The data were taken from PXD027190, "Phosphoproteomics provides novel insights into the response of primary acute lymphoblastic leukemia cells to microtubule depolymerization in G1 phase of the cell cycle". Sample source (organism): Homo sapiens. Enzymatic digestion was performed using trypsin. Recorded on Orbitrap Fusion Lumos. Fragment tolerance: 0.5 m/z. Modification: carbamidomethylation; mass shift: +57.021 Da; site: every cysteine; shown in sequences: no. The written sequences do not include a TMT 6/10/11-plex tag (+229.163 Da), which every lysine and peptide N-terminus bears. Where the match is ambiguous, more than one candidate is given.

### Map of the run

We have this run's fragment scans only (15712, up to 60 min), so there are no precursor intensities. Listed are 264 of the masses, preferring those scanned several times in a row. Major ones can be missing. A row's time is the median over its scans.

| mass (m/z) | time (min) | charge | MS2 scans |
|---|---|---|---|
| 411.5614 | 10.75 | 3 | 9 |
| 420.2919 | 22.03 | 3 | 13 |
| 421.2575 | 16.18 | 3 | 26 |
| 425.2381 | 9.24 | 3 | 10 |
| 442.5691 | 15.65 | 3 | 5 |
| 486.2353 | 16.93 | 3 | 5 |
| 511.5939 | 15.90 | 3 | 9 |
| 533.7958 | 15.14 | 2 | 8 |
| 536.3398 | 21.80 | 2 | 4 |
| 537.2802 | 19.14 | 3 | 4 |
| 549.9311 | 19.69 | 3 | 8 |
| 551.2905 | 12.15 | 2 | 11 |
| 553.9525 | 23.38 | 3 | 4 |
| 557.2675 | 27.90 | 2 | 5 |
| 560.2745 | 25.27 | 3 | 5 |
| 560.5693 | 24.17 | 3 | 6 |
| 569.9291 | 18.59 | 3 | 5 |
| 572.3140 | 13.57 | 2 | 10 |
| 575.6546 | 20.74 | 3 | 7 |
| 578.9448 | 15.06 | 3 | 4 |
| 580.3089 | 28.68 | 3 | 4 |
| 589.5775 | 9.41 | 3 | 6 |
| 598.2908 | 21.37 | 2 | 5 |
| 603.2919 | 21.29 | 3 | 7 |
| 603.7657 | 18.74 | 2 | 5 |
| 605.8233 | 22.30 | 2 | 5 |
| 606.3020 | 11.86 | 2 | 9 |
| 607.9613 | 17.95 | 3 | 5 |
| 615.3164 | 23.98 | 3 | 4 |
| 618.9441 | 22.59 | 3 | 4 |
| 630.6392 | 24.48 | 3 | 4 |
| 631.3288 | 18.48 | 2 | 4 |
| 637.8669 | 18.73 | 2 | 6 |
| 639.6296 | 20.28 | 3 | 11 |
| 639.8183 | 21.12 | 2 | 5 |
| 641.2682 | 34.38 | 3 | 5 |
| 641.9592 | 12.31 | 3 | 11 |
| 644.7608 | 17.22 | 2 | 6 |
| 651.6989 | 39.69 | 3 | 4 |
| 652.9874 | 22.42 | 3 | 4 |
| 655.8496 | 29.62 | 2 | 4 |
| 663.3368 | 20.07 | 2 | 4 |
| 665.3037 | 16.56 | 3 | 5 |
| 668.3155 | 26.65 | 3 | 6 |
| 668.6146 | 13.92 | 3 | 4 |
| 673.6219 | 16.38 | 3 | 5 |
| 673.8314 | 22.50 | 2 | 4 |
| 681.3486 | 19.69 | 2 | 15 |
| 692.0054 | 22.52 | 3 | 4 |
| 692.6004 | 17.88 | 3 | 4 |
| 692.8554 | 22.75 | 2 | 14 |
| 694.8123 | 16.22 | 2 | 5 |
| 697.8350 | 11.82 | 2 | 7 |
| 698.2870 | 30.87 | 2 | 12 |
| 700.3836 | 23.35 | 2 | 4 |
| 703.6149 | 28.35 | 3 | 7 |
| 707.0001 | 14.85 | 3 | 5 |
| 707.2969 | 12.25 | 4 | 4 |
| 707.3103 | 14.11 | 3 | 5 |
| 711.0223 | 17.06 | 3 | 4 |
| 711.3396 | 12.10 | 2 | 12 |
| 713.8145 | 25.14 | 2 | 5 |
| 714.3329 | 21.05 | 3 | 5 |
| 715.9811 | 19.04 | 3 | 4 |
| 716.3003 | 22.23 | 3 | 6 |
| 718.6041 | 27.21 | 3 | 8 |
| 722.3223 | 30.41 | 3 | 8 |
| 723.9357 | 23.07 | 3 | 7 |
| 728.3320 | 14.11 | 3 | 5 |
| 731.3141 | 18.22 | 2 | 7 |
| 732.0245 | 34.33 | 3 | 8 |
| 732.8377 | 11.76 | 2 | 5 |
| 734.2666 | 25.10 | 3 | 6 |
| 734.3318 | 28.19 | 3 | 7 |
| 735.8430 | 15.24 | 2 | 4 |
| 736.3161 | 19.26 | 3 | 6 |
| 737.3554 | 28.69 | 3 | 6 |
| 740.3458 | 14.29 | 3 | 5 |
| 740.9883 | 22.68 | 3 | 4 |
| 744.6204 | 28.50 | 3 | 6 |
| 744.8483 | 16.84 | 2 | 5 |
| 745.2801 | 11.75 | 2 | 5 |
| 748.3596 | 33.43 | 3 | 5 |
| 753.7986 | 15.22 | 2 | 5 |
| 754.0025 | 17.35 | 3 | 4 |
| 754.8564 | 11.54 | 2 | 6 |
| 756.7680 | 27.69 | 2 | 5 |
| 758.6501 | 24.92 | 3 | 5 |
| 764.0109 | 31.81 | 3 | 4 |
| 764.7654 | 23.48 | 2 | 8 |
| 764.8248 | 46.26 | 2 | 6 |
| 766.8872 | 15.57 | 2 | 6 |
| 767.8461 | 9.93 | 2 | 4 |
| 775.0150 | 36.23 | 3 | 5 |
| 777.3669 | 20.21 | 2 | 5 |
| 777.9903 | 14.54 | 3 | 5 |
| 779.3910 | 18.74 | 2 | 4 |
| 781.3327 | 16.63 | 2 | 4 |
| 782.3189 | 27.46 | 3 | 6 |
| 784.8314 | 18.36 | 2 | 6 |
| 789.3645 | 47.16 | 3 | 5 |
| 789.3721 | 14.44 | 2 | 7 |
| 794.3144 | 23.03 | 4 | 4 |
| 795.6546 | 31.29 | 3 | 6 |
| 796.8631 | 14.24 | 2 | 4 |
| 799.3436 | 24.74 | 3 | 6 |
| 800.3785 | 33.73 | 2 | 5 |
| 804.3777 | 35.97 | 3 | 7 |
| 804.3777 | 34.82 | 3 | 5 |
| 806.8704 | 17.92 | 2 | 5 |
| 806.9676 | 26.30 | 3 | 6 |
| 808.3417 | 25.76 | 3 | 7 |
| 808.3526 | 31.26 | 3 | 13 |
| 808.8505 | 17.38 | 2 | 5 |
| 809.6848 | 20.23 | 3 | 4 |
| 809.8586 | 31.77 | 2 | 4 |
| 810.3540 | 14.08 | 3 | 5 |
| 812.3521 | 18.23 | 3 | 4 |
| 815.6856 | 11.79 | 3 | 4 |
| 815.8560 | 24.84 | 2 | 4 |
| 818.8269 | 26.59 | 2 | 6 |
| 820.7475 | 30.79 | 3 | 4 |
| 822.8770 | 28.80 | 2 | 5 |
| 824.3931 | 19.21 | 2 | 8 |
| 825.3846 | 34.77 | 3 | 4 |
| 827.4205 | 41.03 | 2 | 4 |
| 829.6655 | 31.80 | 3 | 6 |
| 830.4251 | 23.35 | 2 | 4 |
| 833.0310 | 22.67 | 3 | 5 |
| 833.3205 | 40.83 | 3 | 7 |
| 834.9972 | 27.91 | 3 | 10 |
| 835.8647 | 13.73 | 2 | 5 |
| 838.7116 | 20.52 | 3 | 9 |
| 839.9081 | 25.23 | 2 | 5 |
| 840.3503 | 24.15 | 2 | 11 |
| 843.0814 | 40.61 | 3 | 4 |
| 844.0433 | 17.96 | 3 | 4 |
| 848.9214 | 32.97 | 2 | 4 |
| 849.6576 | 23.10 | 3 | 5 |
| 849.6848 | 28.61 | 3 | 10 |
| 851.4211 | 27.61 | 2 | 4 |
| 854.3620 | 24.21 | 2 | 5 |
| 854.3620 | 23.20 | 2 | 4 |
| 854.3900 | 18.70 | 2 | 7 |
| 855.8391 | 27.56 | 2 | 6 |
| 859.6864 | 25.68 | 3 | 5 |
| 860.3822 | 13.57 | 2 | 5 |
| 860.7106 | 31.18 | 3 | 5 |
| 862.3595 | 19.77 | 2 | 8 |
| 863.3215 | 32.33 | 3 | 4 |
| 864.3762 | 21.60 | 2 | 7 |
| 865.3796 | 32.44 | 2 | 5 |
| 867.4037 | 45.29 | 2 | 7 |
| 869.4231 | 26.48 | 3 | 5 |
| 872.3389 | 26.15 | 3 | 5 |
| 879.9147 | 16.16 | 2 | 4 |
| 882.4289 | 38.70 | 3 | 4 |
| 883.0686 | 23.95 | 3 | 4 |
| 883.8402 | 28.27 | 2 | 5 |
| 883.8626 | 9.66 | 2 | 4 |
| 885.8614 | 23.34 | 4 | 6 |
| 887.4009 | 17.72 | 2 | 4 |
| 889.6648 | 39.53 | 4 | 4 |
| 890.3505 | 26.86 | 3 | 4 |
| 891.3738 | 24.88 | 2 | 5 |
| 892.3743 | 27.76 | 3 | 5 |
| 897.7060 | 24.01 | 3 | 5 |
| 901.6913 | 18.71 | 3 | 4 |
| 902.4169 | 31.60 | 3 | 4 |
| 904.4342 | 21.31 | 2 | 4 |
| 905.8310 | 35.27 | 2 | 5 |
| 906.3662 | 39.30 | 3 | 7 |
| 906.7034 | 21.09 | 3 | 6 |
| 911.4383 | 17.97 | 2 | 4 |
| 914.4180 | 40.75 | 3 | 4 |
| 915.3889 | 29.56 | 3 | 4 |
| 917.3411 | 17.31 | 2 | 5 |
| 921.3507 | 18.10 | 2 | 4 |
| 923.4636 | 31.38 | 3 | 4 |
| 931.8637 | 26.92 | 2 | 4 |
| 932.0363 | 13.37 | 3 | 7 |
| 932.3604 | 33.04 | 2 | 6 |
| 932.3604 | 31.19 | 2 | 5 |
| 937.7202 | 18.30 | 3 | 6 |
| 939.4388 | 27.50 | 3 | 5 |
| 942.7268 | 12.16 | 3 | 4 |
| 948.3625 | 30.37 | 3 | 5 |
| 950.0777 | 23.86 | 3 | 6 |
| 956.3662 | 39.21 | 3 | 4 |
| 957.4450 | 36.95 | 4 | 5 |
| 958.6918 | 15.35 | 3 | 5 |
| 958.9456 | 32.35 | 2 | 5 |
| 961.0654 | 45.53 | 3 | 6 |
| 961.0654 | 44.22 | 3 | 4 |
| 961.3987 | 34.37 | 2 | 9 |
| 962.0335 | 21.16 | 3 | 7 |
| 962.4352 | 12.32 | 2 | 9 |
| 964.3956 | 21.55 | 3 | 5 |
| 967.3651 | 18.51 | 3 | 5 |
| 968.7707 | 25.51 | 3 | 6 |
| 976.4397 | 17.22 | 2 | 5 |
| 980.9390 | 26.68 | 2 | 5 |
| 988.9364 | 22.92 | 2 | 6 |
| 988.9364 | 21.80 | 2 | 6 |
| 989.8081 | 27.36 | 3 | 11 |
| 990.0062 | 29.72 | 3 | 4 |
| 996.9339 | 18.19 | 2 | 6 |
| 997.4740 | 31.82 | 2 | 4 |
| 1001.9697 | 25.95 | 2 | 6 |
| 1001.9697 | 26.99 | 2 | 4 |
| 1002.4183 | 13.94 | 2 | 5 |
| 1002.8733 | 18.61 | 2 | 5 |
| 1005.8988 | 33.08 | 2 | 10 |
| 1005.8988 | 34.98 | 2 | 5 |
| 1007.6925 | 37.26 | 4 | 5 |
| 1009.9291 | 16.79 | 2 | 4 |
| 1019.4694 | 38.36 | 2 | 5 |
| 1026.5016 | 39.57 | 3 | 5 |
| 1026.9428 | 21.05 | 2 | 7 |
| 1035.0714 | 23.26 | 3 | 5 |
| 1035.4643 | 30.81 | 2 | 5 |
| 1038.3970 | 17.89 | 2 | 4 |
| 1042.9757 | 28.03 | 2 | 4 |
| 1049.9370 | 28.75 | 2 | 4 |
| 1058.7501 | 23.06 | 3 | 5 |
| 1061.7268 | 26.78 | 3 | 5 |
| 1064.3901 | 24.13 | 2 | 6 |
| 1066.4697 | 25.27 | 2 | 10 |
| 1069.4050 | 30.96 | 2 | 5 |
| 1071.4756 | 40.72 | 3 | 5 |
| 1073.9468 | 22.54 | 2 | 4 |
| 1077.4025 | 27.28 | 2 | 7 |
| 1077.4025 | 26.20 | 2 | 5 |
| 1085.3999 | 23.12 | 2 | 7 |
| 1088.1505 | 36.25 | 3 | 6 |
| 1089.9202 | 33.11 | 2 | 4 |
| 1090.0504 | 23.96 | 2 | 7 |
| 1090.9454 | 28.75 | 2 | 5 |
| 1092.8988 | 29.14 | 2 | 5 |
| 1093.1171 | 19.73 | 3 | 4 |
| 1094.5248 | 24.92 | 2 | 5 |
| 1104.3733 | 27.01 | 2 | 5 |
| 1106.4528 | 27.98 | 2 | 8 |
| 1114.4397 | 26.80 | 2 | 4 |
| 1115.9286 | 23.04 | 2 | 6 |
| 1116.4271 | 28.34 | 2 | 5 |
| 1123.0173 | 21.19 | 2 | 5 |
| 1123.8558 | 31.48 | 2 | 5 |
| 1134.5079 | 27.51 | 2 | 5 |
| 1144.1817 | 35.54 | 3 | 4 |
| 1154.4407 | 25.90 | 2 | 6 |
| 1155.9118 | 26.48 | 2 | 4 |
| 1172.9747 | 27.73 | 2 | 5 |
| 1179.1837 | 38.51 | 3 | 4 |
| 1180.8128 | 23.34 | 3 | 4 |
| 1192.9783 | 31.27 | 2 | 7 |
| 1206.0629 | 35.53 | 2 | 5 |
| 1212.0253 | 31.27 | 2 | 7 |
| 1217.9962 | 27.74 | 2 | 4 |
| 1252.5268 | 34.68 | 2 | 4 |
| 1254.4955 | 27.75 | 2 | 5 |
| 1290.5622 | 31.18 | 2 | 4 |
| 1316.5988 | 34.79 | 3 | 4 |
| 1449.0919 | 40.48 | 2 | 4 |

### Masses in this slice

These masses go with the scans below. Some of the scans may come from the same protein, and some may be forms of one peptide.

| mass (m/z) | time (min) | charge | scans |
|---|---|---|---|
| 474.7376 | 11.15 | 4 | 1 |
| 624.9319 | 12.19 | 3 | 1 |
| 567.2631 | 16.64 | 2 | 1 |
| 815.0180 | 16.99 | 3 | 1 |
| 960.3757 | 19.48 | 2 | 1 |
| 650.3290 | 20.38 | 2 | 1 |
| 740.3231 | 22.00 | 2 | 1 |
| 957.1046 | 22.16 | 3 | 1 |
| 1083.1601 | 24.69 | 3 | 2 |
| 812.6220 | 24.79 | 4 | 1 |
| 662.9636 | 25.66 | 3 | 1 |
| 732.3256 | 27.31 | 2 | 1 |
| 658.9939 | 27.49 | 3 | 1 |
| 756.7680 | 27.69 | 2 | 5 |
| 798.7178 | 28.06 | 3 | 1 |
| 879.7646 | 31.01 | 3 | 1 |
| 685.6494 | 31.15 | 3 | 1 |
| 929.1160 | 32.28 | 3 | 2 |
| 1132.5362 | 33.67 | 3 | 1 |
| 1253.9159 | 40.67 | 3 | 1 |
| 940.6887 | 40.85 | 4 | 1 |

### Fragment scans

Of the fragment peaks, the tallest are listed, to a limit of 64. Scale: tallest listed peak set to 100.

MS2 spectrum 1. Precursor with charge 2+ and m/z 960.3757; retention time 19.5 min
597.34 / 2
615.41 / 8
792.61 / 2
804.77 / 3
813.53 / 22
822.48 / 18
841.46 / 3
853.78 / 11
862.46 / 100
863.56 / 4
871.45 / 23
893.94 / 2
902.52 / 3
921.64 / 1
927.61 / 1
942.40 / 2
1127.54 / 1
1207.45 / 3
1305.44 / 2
Sequence: S[+79.9663]RS[+79.9663]RS[+79.9663]FDYNYR
How sure: 55%
Other possibilities: another sequence or form - 45%
Matched peaks: 597.34 -> y4-18, 615.41 -> y4, 1207.45 -> b7-98, 1305.44 -> b7

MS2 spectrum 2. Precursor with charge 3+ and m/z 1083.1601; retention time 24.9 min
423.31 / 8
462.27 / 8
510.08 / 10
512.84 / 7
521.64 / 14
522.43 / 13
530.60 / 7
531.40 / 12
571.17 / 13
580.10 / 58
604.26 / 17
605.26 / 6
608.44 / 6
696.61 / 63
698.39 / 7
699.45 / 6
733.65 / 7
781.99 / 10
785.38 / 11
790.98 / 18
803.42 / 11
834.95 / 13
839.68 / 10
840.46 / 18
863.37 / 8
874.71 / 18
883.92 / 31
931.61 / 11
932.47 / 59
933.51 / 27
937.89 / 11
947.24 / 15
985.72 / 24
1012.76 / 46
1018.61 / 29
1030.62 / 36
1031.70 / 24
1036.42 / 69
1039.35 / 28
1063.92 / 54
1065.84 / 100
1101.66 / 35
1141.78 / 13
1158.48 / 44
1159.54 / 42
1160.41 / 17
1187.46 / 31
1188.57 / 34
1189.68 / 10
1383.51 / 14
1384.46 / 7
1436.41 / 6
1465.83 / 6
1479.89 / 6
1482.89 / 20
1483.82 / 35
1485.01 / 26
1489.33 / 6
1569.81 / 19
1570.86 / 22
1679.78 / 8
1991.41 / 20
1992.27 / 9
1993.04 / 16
Sequence: TSADAQEPASPVVSPQQS[+79.9663]PPTS[+79.9663]PHTWR
How sure: 80%
Other possibilities: TSADAQEPASPVVSPQQSPPT[+79.9663]S[+79.9663]PHTWR - 10%
The fragments leave the site open.
Matched peaks for the first candidate: 423.31 -> y6-18(2+), 462.27 -> y3, 530.60 -> y9-98(2+), 531.40 -> y8(2+), 580.10 -> y9(2+), 604.26 -> b4, 605.26 -> b4 iso1, 696.61 -> y5, 785.38 -> b14(2+) or b6-18, 790.98 -> y13-98(2+), 803.42 -> b6, 839.68 -> y13(2+), 863.37 -> y6, 932.47 -> b7, 933.51 -> b7 iso1, 947.24 -> y7-17, 1030.62 -> y17(2+), 1036.42 -> b18-18(2+), 1158.48 -> y9, 1187.46 -> b10, 1383.51 -> b12, 1384.46 -> b12 iso1, 1436.41 -> y11-17, 1465.83 -> b13-17, 1482.89 -> b13, 1483.82 -> y12-98, 1485.01 -> y12-98 iso1, 1569.81 -> b14, 1570.86 -> b14 iso1

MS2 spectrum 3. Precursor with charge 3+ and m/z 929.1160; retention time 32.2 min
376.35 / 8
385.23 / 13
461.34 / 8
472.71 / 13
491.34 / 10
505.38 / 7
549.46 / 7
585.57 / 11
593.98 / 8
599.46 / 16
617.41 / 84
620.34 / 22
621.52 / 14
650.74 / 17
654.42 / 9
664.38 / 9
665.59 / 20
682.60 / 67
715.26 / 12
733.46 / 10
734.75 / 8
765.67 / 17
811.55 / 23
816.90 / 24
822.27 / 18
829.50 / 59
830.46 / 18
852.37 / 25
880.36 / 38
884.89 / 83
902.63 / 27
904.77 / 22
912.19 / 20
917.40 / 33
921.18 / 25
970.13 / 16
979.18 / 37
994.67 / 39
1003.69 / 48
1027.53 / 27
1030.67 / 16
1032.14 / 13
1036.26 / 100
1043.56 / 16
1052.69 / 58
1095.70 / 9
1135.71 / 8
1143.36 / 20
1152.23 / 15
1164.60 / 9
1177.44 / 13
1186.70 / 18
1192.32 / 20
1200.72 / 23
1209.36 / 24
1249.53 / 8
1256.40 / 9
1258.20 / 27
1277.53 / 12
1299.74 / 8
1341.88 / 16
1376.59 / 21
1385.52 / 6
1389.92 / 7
Sequence: SGSSS[+79.9663]PDSEITELKFPSINHD
How sure: 60%
Other possibilities: SGSS[+79.9663]SPDSEITELKFPSINHD - 20%; SGSSSPDS[+79.9663]EITELKFPSINHD - 10%; SGS[+79.9663]SSPDSEITELKFPSINHD - 5%
The fragments leave the site open.
Matched peaks for the first candidate: 385.23 -> y3, 461.34 -> b3, 593.98 -> y8(2+), 617.41 -> b5-98, 650.74 -> y9(2+), 664.38 -> y6-18, 682.60 -> y6, 715.26 -> y10(2+) or b5, 765.67 -> y11(2+), 811.55 -> y7-18, 822.27 -> y12(2+), 829.50 -> y7, 830.46 -> y7 iso1, 884.89 -> b20(3+), 970.13 -> b14-18(2+), 979.18 -> b14(2+), 1003.69 -> b15-98(2+), 1036.26 -> y16(2+), 1043.56 -> b15-18(2+), 1052.69 -> b15(2+), 1095.70 -> b17-98(2+), 1135.71 -> b17-18(2+), 1143.36 -> b9, 1152.23 -> b18-98(2+), 1186.70 -> y8, 1192.32 -> b18-18(2+), 1209.36 -> b19-98(2+), 1258.20 -> b19(2+), 1299.74 -> y9

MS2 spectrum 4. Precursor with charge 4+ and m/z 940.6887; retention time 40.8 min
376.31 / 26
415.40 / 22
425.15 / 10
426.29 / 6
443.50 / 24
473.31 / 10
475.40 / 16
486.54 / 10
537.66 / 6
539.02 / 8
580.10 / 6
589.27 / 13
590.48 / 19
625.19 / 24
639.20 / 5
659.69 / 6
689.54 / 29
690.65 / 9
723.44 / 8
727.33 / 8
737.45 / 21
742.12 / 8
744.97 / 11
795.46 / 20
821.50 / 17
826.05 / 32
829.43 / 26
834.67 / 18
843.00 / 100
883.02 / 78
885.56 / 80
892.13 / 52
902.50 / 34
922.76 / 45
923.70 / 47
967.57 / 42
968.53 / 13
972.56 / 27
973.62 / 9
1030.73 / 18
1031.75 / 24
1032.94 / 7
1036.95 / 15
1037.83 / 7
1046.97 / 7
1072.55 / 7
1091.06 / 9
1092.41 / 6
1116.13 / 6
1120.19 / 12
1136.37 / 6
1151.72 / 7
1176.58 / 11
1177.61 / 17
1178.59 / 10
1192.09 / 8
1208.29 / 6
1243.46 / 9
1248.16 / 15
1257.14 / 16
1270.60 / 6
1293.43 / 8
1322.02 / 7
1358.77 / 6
Sequence: NAPPGGDEPLAETES[+79.9663]ES[+79.9663]EAELAGFSPVVDVK
How sure: 30%
Other possibilities: NAPPGGDEPLAET[+79.9663]ESES[+79.9663]EAELAGFSPVVDVK - 30%; NAPPGGDEPLAET[+79.9663]ES[+79.9663]ESEAELAGFSPVVDVK - 15%; NAPPGGDEPLAETESES[+79.9663]EAELAGFS[+79.9663]PVVDVK - 10%; another sequence or form - 15%
The fragments leave the site open.
Matched peaks for the first candidate: 376.31 -> y1, 415.40 -> b2, 443.50 -> y6(2+), 475.40 -> y2, 590.48 -> y3, 689.54 -> y4, 690.65 -> y4 iso1, 723.44 -> b6, 821.50 -> b7-17, 885.56 -> y6, 967.57 -> b8, 968.53 -> b8 iso1, 972.56 -> y7, 973.62 -> y7 iso1, 1151.72 -> b20-98(2+), 1176.58 -> y9, 1177.61 -> b10, 1178.59 -> b10 iso1, 1243.46 -> b22-98(2+) or y21-98(2+)

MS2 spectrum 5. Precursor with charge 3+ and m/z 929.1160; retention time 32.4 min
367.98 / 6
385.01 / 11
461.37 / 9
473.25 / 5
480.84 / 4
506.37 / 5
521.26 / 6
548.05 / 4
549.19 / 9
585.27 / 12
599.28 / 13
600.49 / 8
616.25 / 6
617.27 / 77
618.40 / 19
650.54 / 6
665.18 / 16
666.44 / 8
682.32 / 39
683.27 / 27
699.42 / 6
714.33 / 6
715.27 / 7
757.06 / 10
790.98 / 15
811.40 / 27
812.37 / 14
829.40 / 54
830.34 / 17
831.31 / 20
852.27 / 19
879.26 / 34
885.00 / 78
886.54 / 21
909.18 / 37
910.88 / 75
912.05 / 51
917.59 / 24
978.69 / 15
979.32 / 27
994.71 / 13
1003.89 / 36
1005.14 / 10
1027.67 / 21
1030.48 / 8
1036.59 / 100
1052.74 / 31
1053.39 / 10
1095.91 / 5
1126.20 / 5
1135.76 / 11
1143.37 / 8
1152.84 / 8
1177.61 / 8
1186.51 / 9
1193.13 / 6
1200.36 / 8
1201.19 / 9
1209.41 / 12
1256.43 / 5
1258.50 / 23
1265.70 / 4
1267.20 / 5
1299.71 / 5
Sequence: SGSSSPDS[+79.9663]EITELKFPSINHD
How sure: 50%
Other possibilities: SGSSS[+79.9663]PDSEITELKFPSINHD - 35%; SGSS[+79.9663]SPDSEITELKFPSINHD - 10%
The fragments leave the site open.
Matched peaks for the first candidate: 385.01 -> y3, 461.37 -> b3, 585.27 -> y5, 617.27 -> b5-18, 618.40 -> b5-18 iso1, 650.54 -> y9(2+), 682.32 -> y6, 811.40 -> y7-18, 812.37 -> y7-18 iso1, 829.40 -> y7, 830.34 -> y7 iso1, 885.00 -> b20(3+), 886.54 -> y13(2+), 979.32 -> b14(2+), 1003.89 -> b15-98(2+), 1027.67 -> y15(2+), 1052.74 -> b15(2+), 1095.91 -> b17-98(2+), 1135.76 -> b17-18(2+), 1143.37 -> b9, 1186.51 -> y8, 1201.19 -> b18(2+), 1209.41 -> b19-98(2+), 1256.43 -> b10, 1258.50 -> b19(2+), 1299.71 -> y9

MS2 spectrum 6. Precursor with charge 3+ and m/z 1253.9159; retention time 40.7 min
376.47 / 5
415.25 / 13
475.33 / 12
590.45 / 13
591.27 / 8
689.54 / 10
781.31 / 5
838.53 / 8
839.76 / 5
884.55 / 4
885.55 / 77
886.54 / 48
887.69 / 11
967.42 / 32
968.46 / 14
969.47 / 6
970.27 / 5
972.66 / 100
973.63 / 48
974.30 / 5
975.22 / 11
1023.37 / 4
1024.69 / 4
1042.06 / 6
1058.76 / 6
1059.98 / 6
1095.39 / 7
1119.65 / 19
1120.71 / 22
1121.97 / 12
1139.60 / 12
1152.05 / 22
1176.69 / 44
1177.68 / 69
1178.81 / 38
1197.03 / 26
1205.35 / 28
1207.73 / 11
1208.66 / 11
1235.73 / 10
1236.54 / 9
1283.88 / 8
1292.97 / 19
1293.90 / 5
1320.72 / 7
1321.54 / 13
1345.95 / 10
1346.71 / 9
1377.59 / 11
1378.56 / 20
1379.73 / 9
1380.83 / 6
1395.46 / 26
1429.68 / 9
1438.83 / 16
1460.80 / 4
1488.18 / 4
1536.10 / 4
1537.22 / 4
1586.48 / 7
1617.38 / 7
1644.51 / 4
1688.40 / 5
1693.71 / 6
Sequence: NAPPGGDEPLAETES[+79.9663]ES[+79.9663]EAELAGFSPVVDVK
How sure: 65%
Other possibilities: NAPPGGDEPLAET[+79.9663]ESES[+79.9663]EAELAGFSPVVDVK - 20%; NAPPGGDEPLAET[+79.9663]ES[+79.9663]ESEAELAGFSPVVDVK - 15%
The fragments leave the site open.
Matched peaks for the first candidate: 415.25 -> b2, 475.33 -> y2, 590.45 -> y3, 689.54 -> y4 or b12(2+), 838.53 -> b7, 885.55 -> y6, 886.54 -> y6 iso1, 967.42 -> b8, 968.46 -> b8 iso1, 972.66 -> y7, 973.63 -> y7 iso1, 1119.65 -> y8, 1176.69 -> y9, 1177.68 -> b10, 1178.81 -> b10 iso1, 1207.73 -> y20-98(2+), 1292.97 -> b22(2+), 1321.54 -> b23(2+), 1345.95 -> b24-98(2+), 1377.59 -> b12, 1460.80 -> b13-18, 1536.10 -> b27(2+)

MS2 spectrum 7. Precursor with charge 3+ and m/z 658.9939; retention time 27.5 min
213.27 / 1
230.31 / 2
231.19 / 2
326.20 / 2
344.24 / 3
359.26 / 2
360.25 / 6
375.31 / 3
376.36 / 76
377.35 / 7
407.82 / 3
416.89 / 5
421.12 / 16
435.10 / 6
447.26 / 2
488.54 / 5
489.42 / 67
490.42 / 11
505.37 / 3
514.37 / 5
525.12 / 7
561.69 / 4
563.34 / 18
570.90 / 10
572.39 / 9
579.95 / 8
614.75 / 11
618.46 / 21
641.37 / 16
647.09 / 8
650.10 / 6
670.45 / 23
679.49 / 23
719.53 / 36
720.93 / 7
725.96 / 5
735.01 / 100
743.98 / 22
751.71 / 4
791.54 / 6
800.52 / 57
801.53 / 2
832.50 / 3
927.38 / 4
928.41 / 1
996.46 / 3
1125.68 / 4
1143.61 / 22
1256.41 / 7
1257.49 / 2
Sequence: SGSSS[+79.9663]PDSEITELK
How sure: 70%
Other possibilities: SGSS[+79.9663]SPDSEITELK - 20%
The fragments leave the site open.
Matched peaks for the first candidate: 360.25 -> y4(2+), 376.36 -> y1, 377.35 -> y1 iso1, 416.89 -> y5(2+), 489.42 -> y2, 490.42 -> y2 iso1, 525.12 -> y7(2+), 563.34 -> b9-18(2+), 572.39 -> b9(2+), 579.95 -> b10-98(2+), 618.46 -> y3, 670.45 -> b11-18(2+), 679.49 -> b11(2+), 719.53 -> y4, 735.01 -> b12-18(2+), 743.98 -> b12(2+), 751.71 -> b13-98(2+), 791.54 -> b13-18(2+), 800.52 -> b13(2+), 832.50 -> y5, 927.38 -> b7, 928.41 -> b7 iso1, 996.46 -> b8-18, 1143.61 -> b9

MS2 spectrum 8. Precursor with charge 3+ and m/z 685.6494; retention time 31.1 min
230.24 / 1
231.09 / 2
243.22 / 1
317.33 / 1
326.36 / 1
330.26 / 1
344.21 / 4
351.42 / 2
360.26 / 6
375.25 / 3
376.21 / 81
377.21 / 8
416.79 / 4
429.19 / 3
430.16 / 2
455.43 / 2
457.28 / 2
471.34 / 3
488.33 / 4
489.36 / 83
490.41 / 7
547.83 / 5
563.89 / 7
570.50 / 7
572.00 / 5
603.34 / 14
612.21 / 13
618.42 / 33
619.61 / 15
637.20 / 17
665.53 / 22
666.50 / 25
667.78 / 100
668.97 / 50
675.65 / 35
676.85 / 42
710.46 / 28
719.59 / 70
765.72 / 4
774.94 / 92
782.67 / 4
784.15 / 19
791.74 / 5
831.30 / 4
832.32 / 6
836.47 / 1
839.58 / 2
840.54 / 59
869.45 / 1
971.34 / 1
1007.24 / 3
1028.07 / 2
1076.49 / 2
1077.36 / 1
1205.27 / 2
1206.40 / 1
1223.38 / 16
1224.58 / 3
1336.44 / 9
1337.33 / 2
Sequence: SGSS[+79.9663]S[+79.9663]PDSEITELK
How sure: 55%
Other possibilities: SGS[+79.9663]SS[+79.9663]PDSEITELK - 30%; S[+79.9663]GSSS[+79.9663]PDSEITELK - 5%
The fragments leave the site open.
Matched peaks for the first candidate: 360.26 -> y4(2+), 376.21 -> y1, 377.21 -> y1 iso1, 416.79 -> y5(2+), 471.34 -> y2-18, 489.36 -> y2, 490.41 -> y2 iso1, 547.83 -> b8(2+), 603.34 -> b9-18(2+), 612.21 -> b9(2+), 618.42 -> y3, 619.61 -> y3 iso1, 665.53 -> y10-98(2+), 710.46 -> b11-18(2+), 719.59 -> b11(2+) or y4, 774.94 -> b12-18(2+), 784.15 -> b12(2+), 831.30 -> b13-18(2+), 840.54 -> b13(2+), 1007.24 -> b7, 1223.38 -> b9, 1336.44 -> b10, 1337.33 -> b10 iso1

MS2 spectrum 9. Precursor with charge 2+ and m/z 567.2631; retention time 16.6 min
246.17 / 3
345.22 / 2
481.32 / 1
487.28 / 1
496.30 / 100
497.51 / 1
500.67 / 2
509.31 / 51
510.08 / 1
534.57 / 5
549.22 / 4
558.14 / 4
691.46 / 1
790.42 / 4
Sequence: DFQTS[+79.9663]AR
How sure: 70%
Other possibilities: DFQT[+79.9663]SAR - 20%
The fragments leave the site open.
Matched peaks for the first candidate: 246.17 -> y2, 345.22 -> b1, 558.14 -> p-18(2+), 691.46 -> y6-98, 790.42 -> b5-98

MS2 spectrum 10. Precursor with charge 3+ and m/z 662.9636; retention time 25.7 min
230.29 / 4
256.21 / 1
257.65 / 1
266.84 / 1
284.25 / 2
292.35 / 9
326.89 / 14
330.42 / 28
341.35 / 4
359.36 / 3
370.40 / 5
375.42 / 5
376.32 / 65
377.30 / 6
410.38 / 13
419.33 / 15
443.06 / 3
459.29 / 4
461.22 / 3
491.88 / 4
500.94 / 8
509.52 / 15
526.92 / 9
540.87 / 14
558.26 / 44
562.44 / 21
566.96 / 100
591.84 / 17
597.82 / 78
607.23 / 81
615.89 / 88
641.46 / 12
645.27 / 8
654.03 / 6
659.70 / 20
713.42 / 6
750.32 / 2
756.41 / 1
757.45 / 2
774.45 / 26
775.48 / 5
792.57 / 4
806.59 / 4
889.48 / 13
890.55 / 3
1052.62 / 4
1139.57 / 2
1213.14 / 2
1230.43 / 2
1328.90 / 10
Sequence: RQS[+79.9663]S[+79.9663]SYDDPWK
How sure: 90%
Other possibilities: RQS[+79.9663]SS[+79.9663]YDDPWK - 10%
The fragments leave the site open.
Matched peaks for the first candidate: 292.35 -> b3-98(2+), 330.42 -> y3(2+), 341.35 -> b3(2+), 359.36 -> y1-17, 376.32 -> y1, 377.30 -> y1 iso1, 419.33 -> b5-98(2+), 459.29 -> b5-18(2+), 500.94 -> b6-98(2+), 526.92 -> y6(2+), 540.87 -> b6-18(2+), 558.26 -> b7-98(2+), 562.44 -> y2, 607.23 -> b7(2+), 615.89 -> b8-98(2+), 641.46 -> y3-18, 654.03 -> y8(2+), 713.42 -> b9(2+), 750.32 -> b4-98, 774.45 -> y4, 775.48 -> y4 iso1, 792.57 -> y10-18(2+), 806.59 -> b10(2+), 889.48 -> y5, 890.55 -> y5 iso1, 1052.62 -> y6, 1139.57 -> y7

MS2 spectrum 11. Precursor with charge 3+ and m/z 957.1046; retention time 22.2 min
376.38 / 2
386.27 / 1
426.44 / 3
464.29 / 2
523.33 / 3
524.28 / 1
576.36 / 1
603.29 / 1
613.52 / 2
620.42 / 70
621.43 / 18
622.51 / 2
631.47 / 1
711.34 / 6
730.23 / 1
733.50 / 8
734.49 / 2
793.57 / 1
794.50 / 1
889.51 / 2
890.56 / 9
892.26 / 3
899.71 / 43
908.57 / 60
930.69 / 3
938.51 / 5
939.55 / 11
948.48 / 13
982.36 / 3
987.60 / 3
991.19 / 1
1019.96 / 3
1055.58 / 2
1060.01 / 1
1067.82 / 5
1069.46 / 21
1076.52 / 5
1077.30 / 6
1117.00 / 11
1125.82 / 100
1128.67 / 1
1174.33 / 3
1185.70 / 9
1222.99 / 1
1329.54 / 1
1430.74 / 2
Sequence: HAASYS[+79.9663]SDSENQGSYSGVIPPPPGR
How sure: 15%
Other possibilities: HAAS[+79.9663]YSSDSENQGSYSGVIPPPPGR - 15%; HAASYSSDS[+79.9663]ENQGSYSGVIPPPPGR - 15%; HAASYSS[+79.9663]DSENQGSYSGVIPPPPGR - 15%; another sequence or form - 40%
The fragments leave the site open.
Matched peaks for the first candidate: 426.44 -> y4, 523.33 -> y5, 524.28 -> y5 iso1, 620.42 -> y6, 621.43 -> y6 iso1, 733.50 -> y7, 734.49 -> y7 iso1, 889.51 -> y9, 908.57 -> b6-18, 938.51 -> b15-18(2+), 1019.96 -> b18-98(2+), 1076.52 -> b19-98(2+), 1125.82 -> b19(2+), 1430.74 -> a11

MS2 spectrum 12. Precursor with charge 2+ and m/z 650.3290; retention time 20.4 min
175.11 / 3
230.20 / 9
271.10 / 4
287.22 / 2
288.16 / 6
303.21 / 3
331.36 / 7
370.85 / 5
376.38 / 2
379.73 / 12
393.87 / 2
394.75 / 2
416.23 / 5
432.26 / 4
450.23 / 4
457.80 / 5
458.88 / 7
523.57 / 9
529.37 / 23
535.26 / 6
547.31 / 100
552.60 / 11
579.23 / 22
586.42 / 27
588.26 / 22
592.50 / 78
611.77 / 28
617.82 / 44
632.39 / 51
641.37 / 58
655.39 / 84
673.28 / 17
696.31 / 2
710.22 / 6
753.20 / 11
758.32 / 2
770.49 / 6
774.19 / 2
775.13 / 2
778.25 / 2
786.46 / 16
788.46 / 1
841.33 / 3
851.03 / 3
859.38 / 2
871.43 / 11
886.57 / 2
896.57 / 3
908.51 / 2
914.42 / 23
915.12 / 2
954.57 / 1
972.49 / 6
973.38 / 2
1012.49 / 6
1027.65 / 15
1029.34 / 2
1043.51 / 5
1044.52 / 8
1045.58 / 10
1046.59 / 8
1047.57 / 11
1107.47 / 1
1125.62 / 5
Sequence: TTDGS[+79.9663]LQIR
How sure: 99%
Matched peaks: 175.11 -> y1, 271.10 -> y2-17, 288.16 -> y2, 303.21 -> a1, 331.36 -> b1, 416.23 -> y3, 432.26 -> b2, 529.37 -> y4 or b3-18, 547.31 -> b3, 586.42 -> b4-18, 641.37 -> p-18(2+), 655.39 -> y6-98, 673.28 -> b5-98, 753.20 -> y6 or b5-18, 770.49 -> y7-98, 786.46 -> b6-98, 871.43 -> y8-98, 914.42 -> b7-98, 1012.49 -> b7, 1027.65 -> b8-98, 1125.62 -> b8

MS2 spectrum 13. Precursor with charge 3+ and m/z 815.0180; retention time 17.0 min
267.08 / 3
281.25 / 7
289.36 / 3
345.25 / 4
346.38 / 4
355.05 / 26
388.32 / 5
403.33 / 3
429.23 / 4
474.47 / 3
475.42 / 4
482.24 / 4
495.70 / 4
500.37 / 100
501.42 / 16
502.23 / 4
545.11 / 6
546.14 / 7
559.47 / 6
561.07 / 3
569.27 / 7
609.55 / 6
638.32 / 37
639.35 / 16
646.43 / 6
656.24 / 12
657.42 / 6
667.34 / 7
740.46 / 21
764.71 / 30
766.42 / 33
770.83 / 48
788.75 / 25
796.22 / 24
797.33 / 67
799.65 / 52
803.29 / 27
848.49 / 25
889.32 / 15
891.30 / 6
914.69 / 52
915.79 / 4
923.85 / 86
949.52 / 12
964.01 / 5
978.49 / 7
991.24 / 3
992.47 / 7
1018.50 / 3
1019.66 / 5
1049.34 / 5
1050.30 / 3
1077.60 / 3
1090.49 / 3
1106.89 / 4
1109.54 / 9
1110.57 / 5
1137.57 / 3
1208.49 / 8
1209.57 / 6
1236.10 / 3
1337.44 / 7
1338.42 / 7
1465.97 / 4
Sequence: DLSTSDTCVEQSHSS[+79.9663]PGGGGR
How sure: 95%
Matched peaks: 345.25 -> b1, 403.33 -> y5, 482.24 -> y6-18, 500.37 -> y6, 501.42 -> y6 iso1, 646.43 -> b4, 656.24 -> y8-98, 657.42 -> y8-98 iso1, 667.34 -> y7, 848.49 -> b6, 889.32 -> b14(2+), 891.30 -> y9, 923.85 -> b15-98(2+), 949.52 -> b7, 978.49 -> y10, 1109.54 -> b8, 1110.57 -> b8 iso1, 1137.57 -> y12-98, 1208.49 -> b9, 1209.57 -> b9 iso1

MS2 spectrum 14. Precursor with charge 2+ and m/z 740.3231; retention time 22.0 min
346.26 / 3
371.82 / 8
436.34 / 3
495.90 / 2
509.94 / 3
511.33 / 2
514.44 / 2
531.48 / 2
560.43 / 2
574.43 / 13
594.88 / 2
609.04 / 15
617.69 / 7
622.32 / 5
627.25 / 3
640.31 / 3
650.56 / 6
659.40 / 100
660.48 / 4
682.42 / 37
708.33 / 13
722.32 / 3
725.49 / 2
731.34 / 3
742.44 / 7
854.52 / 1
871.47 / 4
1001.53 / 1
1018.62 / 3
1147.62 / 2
Sequence: QRIDEFES[+79.9663]M[+15.9949]
How sure: 99%
Matched peaks: 511.33 -> y4-98, 514.44 -> b2, 574.43 -> b7(2+), 609.04 -> y4 or b8-98(2+), 627.25 -> b3, 640.31 -> y5-98, 725.49 -> b4-17, 731.34 -> p-18(2+), 742.44 -> b4, 854.52 -> b5-17, 871.47 -> b5, 1001.53 -> b6-17, 1018.62 -> b6, 1147.62 -> b7

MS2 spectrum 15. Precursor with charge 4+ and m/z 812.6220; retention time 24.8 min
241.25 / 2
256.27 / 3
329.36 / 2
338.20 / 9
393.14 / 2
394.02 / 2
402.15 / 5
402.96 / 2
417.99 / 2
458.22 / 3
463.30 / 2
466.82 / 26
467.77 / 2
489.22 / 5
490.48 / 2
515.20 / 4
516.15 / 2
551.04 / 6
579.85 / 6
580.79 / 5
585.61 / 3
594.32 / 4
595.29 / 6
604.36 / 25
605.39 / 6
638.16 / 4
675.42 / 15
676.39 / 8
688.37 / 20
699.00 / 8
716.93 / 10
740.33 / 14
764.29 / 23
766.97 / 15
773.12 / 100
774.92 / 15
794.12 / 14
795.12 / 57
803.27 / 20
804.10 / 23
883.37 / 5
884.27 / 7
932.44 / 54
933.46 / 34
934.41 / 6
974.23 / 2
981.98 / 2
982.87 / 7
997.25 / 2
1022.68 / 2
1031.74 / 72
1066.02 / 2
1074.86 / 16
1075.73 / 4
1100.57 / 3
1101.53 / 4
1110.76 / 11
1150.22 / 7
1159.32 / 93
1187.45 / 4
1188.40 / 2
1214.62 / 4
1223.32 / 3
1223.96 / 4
Sequence: TSADAQEPASPVVS[+79.9663]PQQSPPTS[+79.9663]PHTWR
How sure: 50%
Other possibilities: TSADAQEPASPVVSPQQS[+79.9663]PPTS[+79.9663]PHTWR - 25%; TSADAQEPASPVVS[+79.9663]PQQS[+79.9663]PPTSPHTWR - 10%; TSADAQEPASPVVS[+79.9663]PQQSPPTSPHT[+79.9663]WR - 5%
The fragments leave the site open.
Matched peaks for the first candidate: 338.20 -> b5(2+), 466.82 -> b7(2+), 489.22 -> b3, 579.85 -> y9(2+), 604.36 -> b4, 605.39 -> b4 iso1, 675.42 -> b5, 676.39 -> b5 iso1, 716.93 -> y18(3+), 740.33 -> y20-98(3+) or y19(3+), 773.12 -> y20(3+), 803.27 -> b6, 883.37 -> y14(2+), 932.44 -> b7, 933.46 -> b7 iso1, 981.98 -> y17-98(2+), 1074.86 -> y18(2+), 1100.57 -> b9, 1187.45 -> b10, 1188.40 -> b10 iso1, 1223.32 -> y21(2+)

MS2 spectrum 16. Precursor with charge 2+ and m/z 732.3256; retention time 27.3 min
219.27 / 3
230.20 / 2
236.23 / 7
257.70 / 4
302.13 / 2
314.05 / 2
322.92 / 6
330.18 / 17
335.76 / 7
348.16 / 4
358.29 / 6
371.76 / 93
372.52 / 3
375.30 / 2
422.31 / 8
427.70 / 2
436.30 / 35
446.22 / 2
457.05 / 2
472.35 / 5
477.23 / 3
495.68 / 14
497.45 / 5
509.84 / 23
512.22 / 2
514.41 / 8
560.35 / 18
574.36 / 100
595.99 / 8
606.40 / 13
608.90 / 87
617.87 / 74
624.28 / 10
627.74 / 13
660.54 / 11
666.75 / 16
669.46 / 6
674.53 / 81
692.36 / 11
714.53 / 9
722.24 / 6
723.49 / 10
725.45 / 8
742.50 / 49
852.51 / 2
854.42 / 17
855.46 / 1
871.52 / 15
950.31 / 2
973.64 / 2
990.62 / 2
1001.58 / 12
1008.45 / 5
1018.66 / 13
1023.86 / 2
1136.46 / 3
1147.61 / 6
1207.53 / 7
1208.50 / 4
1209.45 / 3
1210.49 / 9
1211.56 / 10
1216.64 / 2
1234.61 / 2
Compared with scan 14, this peptide measures about 15.99 Da lighter. Recurring here: scan 14's b2, b3, b4, b5, b6, b7 and b7(2+).
Sequence: QRIDEFES[+79.9663]M
How sure: 99%
Matched peaks: 219.27 -> y2-98, 330.18 -> a1, 348.16 -> y3-98, 358.29 -> b1, 371.76 -> b4(2+), 436.30 -> b5(2+), 446.22 -> y3, 497.45 -> b2-17, 509.84 -> b6(2+), 514.41 -> b2, 574.36 -> b7(2+), 608.90 -> b8-98(2+), 624.28 -> y5-98, 627.74 -> b3, 714.53 -> a4, 722.24 -> y5, 723.49 -> p-18(2+), 725.45 -> b4-17, 742.50 -> b4, 852.51 -> y7-98, 854.42 -> b5-17, 855.46 -> b5-17 iso1, 871.52 -> b5, 950.31 -> y7, 990.62 -> a6, 1001.58 -> b6-17, 1008.45 -> y8-98, 1018.66 -> b6, 1147.61 -> b7, 1216.64 -> b8-98

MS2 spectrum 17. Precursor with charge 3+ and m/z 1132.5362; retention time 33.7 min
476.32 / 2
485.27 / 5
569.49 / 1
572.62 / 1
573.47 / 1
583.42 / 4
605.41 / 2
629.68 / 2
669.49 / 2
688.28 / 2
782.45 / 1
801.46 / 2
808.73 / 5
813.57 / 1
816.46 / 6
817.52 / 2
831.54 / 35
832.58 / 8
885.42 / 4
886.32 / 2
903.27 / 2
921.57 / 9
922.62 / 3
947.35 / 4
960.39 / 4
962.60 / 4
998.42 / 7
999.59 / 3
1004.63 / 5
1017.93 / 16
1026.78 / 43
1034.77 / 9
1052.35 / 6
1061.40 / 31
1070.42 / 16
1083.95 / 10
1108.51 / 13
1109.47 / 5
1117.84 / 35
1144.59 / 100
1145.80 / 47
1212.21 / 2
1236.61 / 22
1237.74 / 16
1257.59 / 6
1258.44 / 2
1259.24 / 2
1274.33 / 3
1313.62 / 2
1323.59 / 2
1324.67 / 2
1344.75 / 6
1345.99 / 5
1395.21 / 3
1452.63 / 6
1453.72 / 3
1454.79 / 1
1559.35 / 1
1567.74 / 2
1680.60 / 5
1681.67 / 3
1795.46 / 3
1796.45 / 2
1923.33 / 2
Sequence: ATT[+79.9663]PQLTDVSEDLDQQSLPSEPEETLSR
How sure: 70%
Other possibilities: AT[+79.9663]TPQLTDVSEDLDQQSLPSEPEETLSR - 25%
The fragments leave the site open.
Matched peaks for the first candidate: 476.32 -> y4, 485.27 -> b3-98, 583.42 -> b3, 605.41 -> y5, 831.54 -> y7, 832.58 -> y7 iso1, 921.57 -> b6, 922.62 -> b6 iso1, 960.39 -> y8, 962.60 -> b15(2+), 1004.63 -> b7-18, 1017.93 -> b16-18(2+) or b16-17(2+), 1026.78 -> b16(2+), 1061.40 -> b17-18(2+), 1070.42 -> b17(2+), 1117.84 -> b18-18(2+), 1144.59 -> y10, 1236.61 -> b9, 1237.74 -> b9 iso1, 1257.59 -> y11, 1258.44 -> y11 iso1, 1274.33 -> b21-18(2+), 1323.59 -> b10, 1324.67 -> b10 iso1, 1344.75 -> y12, 1452.63 -> b11, 1453.72 -> b11 iso1

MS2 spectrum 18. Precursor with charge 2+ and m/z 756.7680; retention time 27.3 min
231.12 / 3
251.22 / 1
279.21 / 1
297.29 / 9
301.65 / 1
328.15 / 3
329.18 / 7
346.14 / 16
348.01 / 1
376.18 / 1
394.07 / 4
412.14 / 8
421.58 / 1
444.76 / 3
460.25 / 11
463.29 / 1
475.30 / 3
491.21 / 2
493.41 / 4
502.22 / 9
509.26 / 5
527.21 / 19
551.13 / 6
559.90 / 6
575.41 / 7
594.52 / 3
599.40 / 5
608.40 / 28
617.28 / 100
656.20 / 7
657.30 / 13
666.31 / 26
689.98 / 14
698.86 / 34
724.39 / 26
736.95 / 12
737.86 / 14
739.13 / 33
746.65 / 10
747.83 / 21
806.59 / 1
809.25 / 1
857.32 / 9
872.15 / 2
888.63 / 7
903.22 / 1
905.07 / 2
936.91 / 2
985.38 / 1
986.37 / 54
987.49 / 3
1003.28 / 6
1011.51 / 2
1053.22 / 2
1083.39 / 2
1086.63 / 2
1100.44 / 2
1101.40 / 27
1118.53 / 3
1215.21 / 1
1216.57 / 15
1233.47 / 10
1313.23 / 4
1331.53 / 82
Sequence: VMDS[+79.9663]DEDDDY
How sure: 99%
Matched peaks: 297.29 -> y2, 329.18 -> b1, 394.07 -> y3-18, 412.14 -> y3, 460.25 -> b2, 509.26 -> y4-18, 527.21 -> y4, 575.41 -> b3, 617.28 -> b9-98(2+), 656.20 -> y5, 724.39 -> b4-18, 747.83 -> p-18(2+), 857.32 -> b5, 986.37 -> b6, 987.49 -> b6 iso1, 1083.39 -> b7-18, 1101.40 -> b7, 1118.53 -> b8-98, 1216.57 -> b8, 1233.47 -> b9-98, 1331.53 -> b9

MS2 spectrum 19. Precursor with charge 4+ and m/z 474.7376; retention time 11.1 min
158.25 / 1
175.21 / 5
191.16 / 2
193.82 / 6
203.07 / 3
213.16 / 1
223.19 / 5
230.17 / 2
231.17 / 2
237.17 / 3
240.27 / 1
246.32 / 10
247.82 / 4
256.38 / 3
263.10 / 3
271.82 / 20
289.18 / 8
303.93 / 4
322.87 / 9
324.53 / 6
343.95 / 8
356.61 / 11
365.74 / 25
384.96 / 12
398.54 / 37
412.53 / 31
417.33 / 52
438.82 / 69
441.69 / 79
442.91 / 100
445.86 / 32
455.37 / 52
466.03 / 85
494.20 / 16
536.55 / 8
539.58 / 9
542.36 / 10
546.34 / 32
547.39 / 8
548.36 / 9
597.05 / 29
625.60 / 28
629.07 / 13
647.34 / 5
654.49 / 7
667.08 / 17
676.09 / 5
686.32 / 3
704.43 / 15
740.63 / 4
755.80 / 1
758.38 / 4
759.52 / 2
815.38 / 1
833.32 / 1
Sequence: RSS[+79.9663]IRGPEGTEQNR
How sure: 85%
Other possibilities: RS[+79.9663]SIRGPEGTEQNR - 15%
The fragments leave the site open.
Matched peaks for the first candidate: 175.21 -> y1, 193.82 -> b1(2+), 237.17 -> b2(2+), 271.82 -> b3-98(2+), 289.18 -> y2, 365.74 -> b8-98(3+), 384.96 -> b9-98(3+), 398.54 -> b8(3+), 417.33 -> y3, 442.91 -> y12-98(3+), 455.37 -> b5(2+) or b2-18, 466.03 -> y8(2+), 494.20 -> y9(2+) or b11(3+), 542.36 -> b3-98, 546.34 -> y4, 547.39 -> y4 iso1, 597.05 -> b8(2+), 625.60 -> b9(2+), 629.07 -> y11(2+), 647.34 -> y5, 667.08 -> b10-18(2+), 676.09 -> b10(2+), 686.32 -> y6-18, 704.43 -> y6, 740.63 -> b11(2+)

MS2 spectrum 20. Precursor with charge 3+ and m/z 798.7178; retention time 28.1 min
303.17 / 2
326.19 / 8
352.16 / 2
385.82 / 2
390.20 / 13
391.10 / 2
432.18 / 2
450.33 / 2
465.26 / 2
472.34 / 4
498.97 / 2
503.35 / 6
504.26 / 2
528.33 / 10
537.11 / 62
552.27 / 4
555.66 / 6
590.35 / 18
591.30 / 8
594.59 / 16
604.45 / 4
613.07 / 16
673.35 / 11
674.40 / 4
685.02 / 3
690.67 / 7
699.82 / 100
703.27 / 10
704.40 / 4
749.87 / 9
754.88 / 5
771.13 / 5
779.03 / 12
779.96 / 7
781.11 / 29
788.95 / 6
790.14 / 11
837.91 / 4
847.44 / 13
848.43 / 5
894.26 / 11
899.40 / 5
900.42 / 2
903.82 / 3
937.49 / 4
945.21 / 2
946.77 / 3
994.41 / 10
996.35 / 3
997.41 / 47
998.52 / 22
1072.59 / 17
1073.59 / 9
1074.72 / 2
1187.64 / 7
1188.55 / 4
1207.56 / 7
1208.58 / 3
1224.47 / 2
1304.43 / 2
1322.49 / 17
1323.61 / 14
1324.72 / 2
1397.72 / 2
Sequence: SDTGT[+79.9663]PEPLDPQGSLSLSQR
How sure: 80%
Other possibilities: SDT[+79.9663]GTPEPLDPQGSLSLSQR - 10%; S[+79.9663]DTGTPEPLDPQGSLSLSQR - 5%
The fragments leave the site open.
Matched peaks for the first candidate: 303.17 -> y2, 390.20 -> y3, 391.10 -> y3 iso1, 432.18 -> b2, 503.35 -> y4, 504.26 -> y4 iso1, 537.11 -> y10(2+), 590.35 -> y5, 591.30 -> y5 iso1, 594.59 -> y11(2+), 613.07 -> b10-98(2+), 673.35 -> b5-98, 674.40 -> b5-98 iso1, 699.82 -> y13(2+), 703.27 -> y6, 704.40 -> y6 iso1, 754.88 -> y14-18(2+), 847.44 -> y8, 848.43 -> y8 iso1, 899.40 -> b7-98, 900.42 -> b7-98 iso1, 937.49 -> b16-18(2+), 994.41 -> b17-18(2+) or b17-17(2+), 997.41 -> b7, 998.52 -> b7 iso1, 1072.59 -> y10, 1073.59 -> y10 iso1, 1187.64 -> y11, 1188.55 -> y11 iso1, 1207.56 -> b9, 1208.58 -> b9 iso1, 1322.49 -> b10, 1323.61 -> b10 iso1, 1397.72 -> y13

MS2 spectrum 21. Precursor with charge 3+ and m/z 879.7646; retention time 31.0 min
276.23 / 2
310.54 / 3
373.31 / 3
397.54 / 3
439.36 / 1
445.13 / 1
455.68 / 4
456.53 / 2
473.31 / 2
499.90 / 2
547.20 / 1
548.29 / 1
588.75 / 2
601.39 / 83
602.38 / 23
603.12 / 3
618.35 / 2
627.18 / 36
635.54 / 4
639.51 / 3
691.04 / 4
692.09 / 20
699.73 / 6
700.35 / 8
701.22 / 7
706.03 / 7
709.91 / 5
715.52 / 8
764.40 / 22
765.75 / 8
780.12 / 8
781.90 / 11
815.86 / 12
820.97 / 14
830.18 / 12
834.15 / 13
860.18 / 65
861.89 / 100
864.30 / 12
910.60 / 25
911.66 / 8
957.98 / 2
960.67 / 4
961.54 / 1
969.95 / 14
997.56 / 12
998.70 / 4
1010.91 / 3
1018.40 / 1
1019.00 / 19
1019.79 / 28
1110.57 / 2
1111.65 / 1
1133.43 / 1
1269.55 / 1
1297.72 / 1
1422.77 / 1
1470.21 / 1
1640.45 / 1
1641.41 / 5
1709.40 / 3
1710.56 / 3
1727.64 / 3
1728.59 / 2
Sequence: QLM[+15.9949]NQS[+79.9663]QNEELSPLVPVETR
How sure: 90%
Matched peaks: 455.68 -> y8(2+), 601.39 -> y5, 602.38 -> y5 iso1, 618.35 -> b3, 700.35 -> y6, 715.52 -> b10-98(2+), 764.40 -> b10(2+), 815.86 -> b12-98(2+), 820.97 -> b11(2+), 860.18 -> b5, 864.30 -> b12(2+) or b13-98(2+), 910.60 -> y8, 911.66 -> y8 iso1, 960.67 -> b14-18(2+), 997.56 -> y9, 998.70 -> y9 iso1, 1019.00 -> b15(2+) or b16-98(2+), 1110.57 -> y10, 1111.65 -> y10 iso1, 1269.55 -> b8, 1727.64 -> b12, 1728.59 -> b12 iso1

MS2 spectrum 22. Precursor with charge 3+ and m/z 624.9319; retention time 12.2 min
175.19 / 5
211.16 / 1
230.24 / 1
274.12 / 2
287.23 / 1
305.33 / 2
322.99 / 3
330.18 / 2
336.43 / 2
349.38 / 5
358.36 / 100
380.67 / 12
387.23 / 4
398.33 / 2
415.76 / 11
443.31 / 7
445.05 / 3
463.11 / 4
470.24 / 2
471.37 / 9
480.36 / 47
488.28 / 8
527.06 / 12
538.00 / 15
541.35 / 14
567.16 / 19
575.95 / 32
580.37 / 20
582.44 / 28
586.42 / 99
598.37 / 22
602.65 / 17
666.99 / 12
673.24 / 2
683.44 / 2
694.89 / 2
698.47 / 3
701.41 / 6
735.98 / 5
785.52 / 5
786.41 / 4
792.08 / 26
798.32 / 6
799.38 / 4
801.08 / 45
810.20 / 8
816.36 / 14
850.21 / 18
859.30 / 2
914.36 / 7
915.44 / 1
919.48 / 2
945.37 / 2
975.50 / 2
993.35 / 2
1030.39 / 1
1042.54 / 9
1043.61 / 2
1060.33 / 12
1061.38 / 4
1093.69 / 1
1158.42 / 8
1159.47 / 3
Sequence: GSS[+79.9663]EEDEDARTPDR
How sure: 65%
Other possibilities: GS[+79.9663]SEEDEDARTPDR - 35%
The fragments leave the site open.
Matched peaks for the first candidate: 175.19 -> y1, 322.99 -> y5(2+), 358.36 -> y6(2+), 387.23 -> y3, 415.76 -> y7(2+), 443.31 -> b3-98, 445.05 -> y11(3+), 470.24 -> y4-18, 471.37 -> y8-18(2+) or y4-17, 480.36 -> y8(2+), 488.28 -> y4, 538.00 -> y9(2+), 541.35 -> b3, 602.65 -> y10(2+), 666.99 -> y11(2+), 694.89 -> b11-98(2+), 698.47 -> y6-17, 801.08 -> b13-98(2+), 816.36 -> b6-98, 850.21 -> b13(2+), 914.36 -> b6, 915.44 -> b6 iso1, 945.37 -> b7-98, 1060.33 -> b8-98, 1061.38 -> b8-98 iso1, 1158.42 -> b8, 1159.47 -> b8 iso1

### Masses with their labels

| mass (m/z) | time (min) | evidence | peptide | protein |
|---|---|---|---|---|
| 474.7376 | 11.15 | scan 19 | RSS[+79.9663]IRGPEGTEQNR (site uncertain) | ARHGAP9 |
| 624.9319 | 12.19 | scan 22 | GSS[+79.9663]EEDEDARTPDR (site uncertain) | LEMD2 |
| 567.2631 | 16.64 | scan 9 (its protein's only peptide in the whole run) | DFQTS[+79.9663]AR (site uncertain) | KANSL3 (rests on one peptide) |
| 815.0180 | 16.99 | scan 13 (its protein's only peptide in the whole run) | DLSTSDTCVEQSHSS[+79.9663]PGGGGR | KCNK3 (rests on one peptide) |
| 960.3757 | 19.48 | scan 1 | S[+79.9663]RS[+79.9663]RS[+79.9663]FDYNYR (uncertain) | SRSF10, if the peptide is right |
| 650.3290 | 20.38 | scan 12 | TTDGS[+79.9663]LQIR | FMR1 |
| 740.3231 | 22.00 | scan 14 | QRIDEFES[+79.9663]M[+15.9949] | MSN (or a close relative) |
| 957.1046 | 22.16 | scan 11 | HAASYS[+79.9663]SDSENQGSYSGVIPPPPGR (only a guess) | REPS1, if the peptide is right |
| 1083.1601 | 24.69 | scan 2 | TSADAQEPASPVVSPQQS[+79.9663]PPTS[+79.9663]PHTWR (site uncertain) | REPS1 |
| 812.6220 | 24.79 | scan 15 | TSADAQEPASPVVS[+79.9663]PQQSPPTS[+79.9663]PHTWR (site uncertain) | REPS1 |
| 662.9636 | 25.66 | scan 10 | RQS[+79.9663]S[+79.9663]SYDDPWK (site uncertain) | REPS1 |
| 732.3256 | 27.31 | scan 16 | QRIDEFES[+79.9663]M | MSN (or a close relative) |
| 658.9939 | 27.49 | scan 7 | SGSSS[+79.9663]PDSEITELK (site uncertain) | CTPS1 |
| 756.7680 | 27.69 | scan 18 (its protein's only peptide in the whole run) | VMDS[+79.9663]DEDDDY | PDCD5 (rests on one peptide) |
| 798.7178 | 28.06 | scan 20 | SDTGT[+79.9663]PEPLDPQGSLSLSQR (site uncertain) | ARHGAP9 |
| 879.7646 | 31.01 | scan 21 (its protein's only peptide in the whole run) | QLM[+15.9949]NQS[+79.9663]QNEELSPLVPVETR | CEP97 (rests on one peptide) |
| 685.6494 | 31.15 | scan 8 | SGSS[+79.9663]S[+79.9663]PDSEITELK (site uncertain) | CTPS1 |
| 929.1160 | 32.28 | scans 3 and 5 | SGSSS[+79.9663]PDSEITELKFPSINHD (site uncertain) | CTPS1 |
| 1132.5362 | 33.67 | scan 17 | ATT[+79.9663]PQLTDVSEDLDQQSLPSEPEETLSR (site uncertain) | RETREG2 |
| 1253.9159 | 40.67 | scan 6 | NAPPGGDEPLAETES[+79.9663]ES[+79.9663]EAELAGFSPVVDVK (site uncertain) | RETREG2 |
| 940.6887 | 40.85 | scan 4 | NAPPGGDEPLAETES[+79.9663]ES[+79.9663]EAELAGFSPVVDVK (site uncertain) | RETREG2 |

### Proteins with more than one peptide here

- Scans 2, 10 and 15: 2 peptides of RalBP1-associated Eps domain-containing protein 1 (REPS1, Q96D71). These scans cover residues 153-179 and 270-280 of its 796 residues. Scan 11 may belong here too.
- Scans 3, 5, 7 and 8: 2 peptides of CTP synthase 1 (CTPS1, P17812). These scans cover residues 571-591 of its 591 residues.
- Scans 4, 6 and 17: 2 peptides of Reticulophagy regulator 2 (RETREG2, Q8NC44). These scans cover residues 267-297 and 328-355 of its 543 residues.
- Scans 19 and 20: 2 peptides of Rho GTPase-activating protein 9 (ARHGAP9, Q9BRR9). These scans cover residues 279-298 and 498-511 of its 750 residues.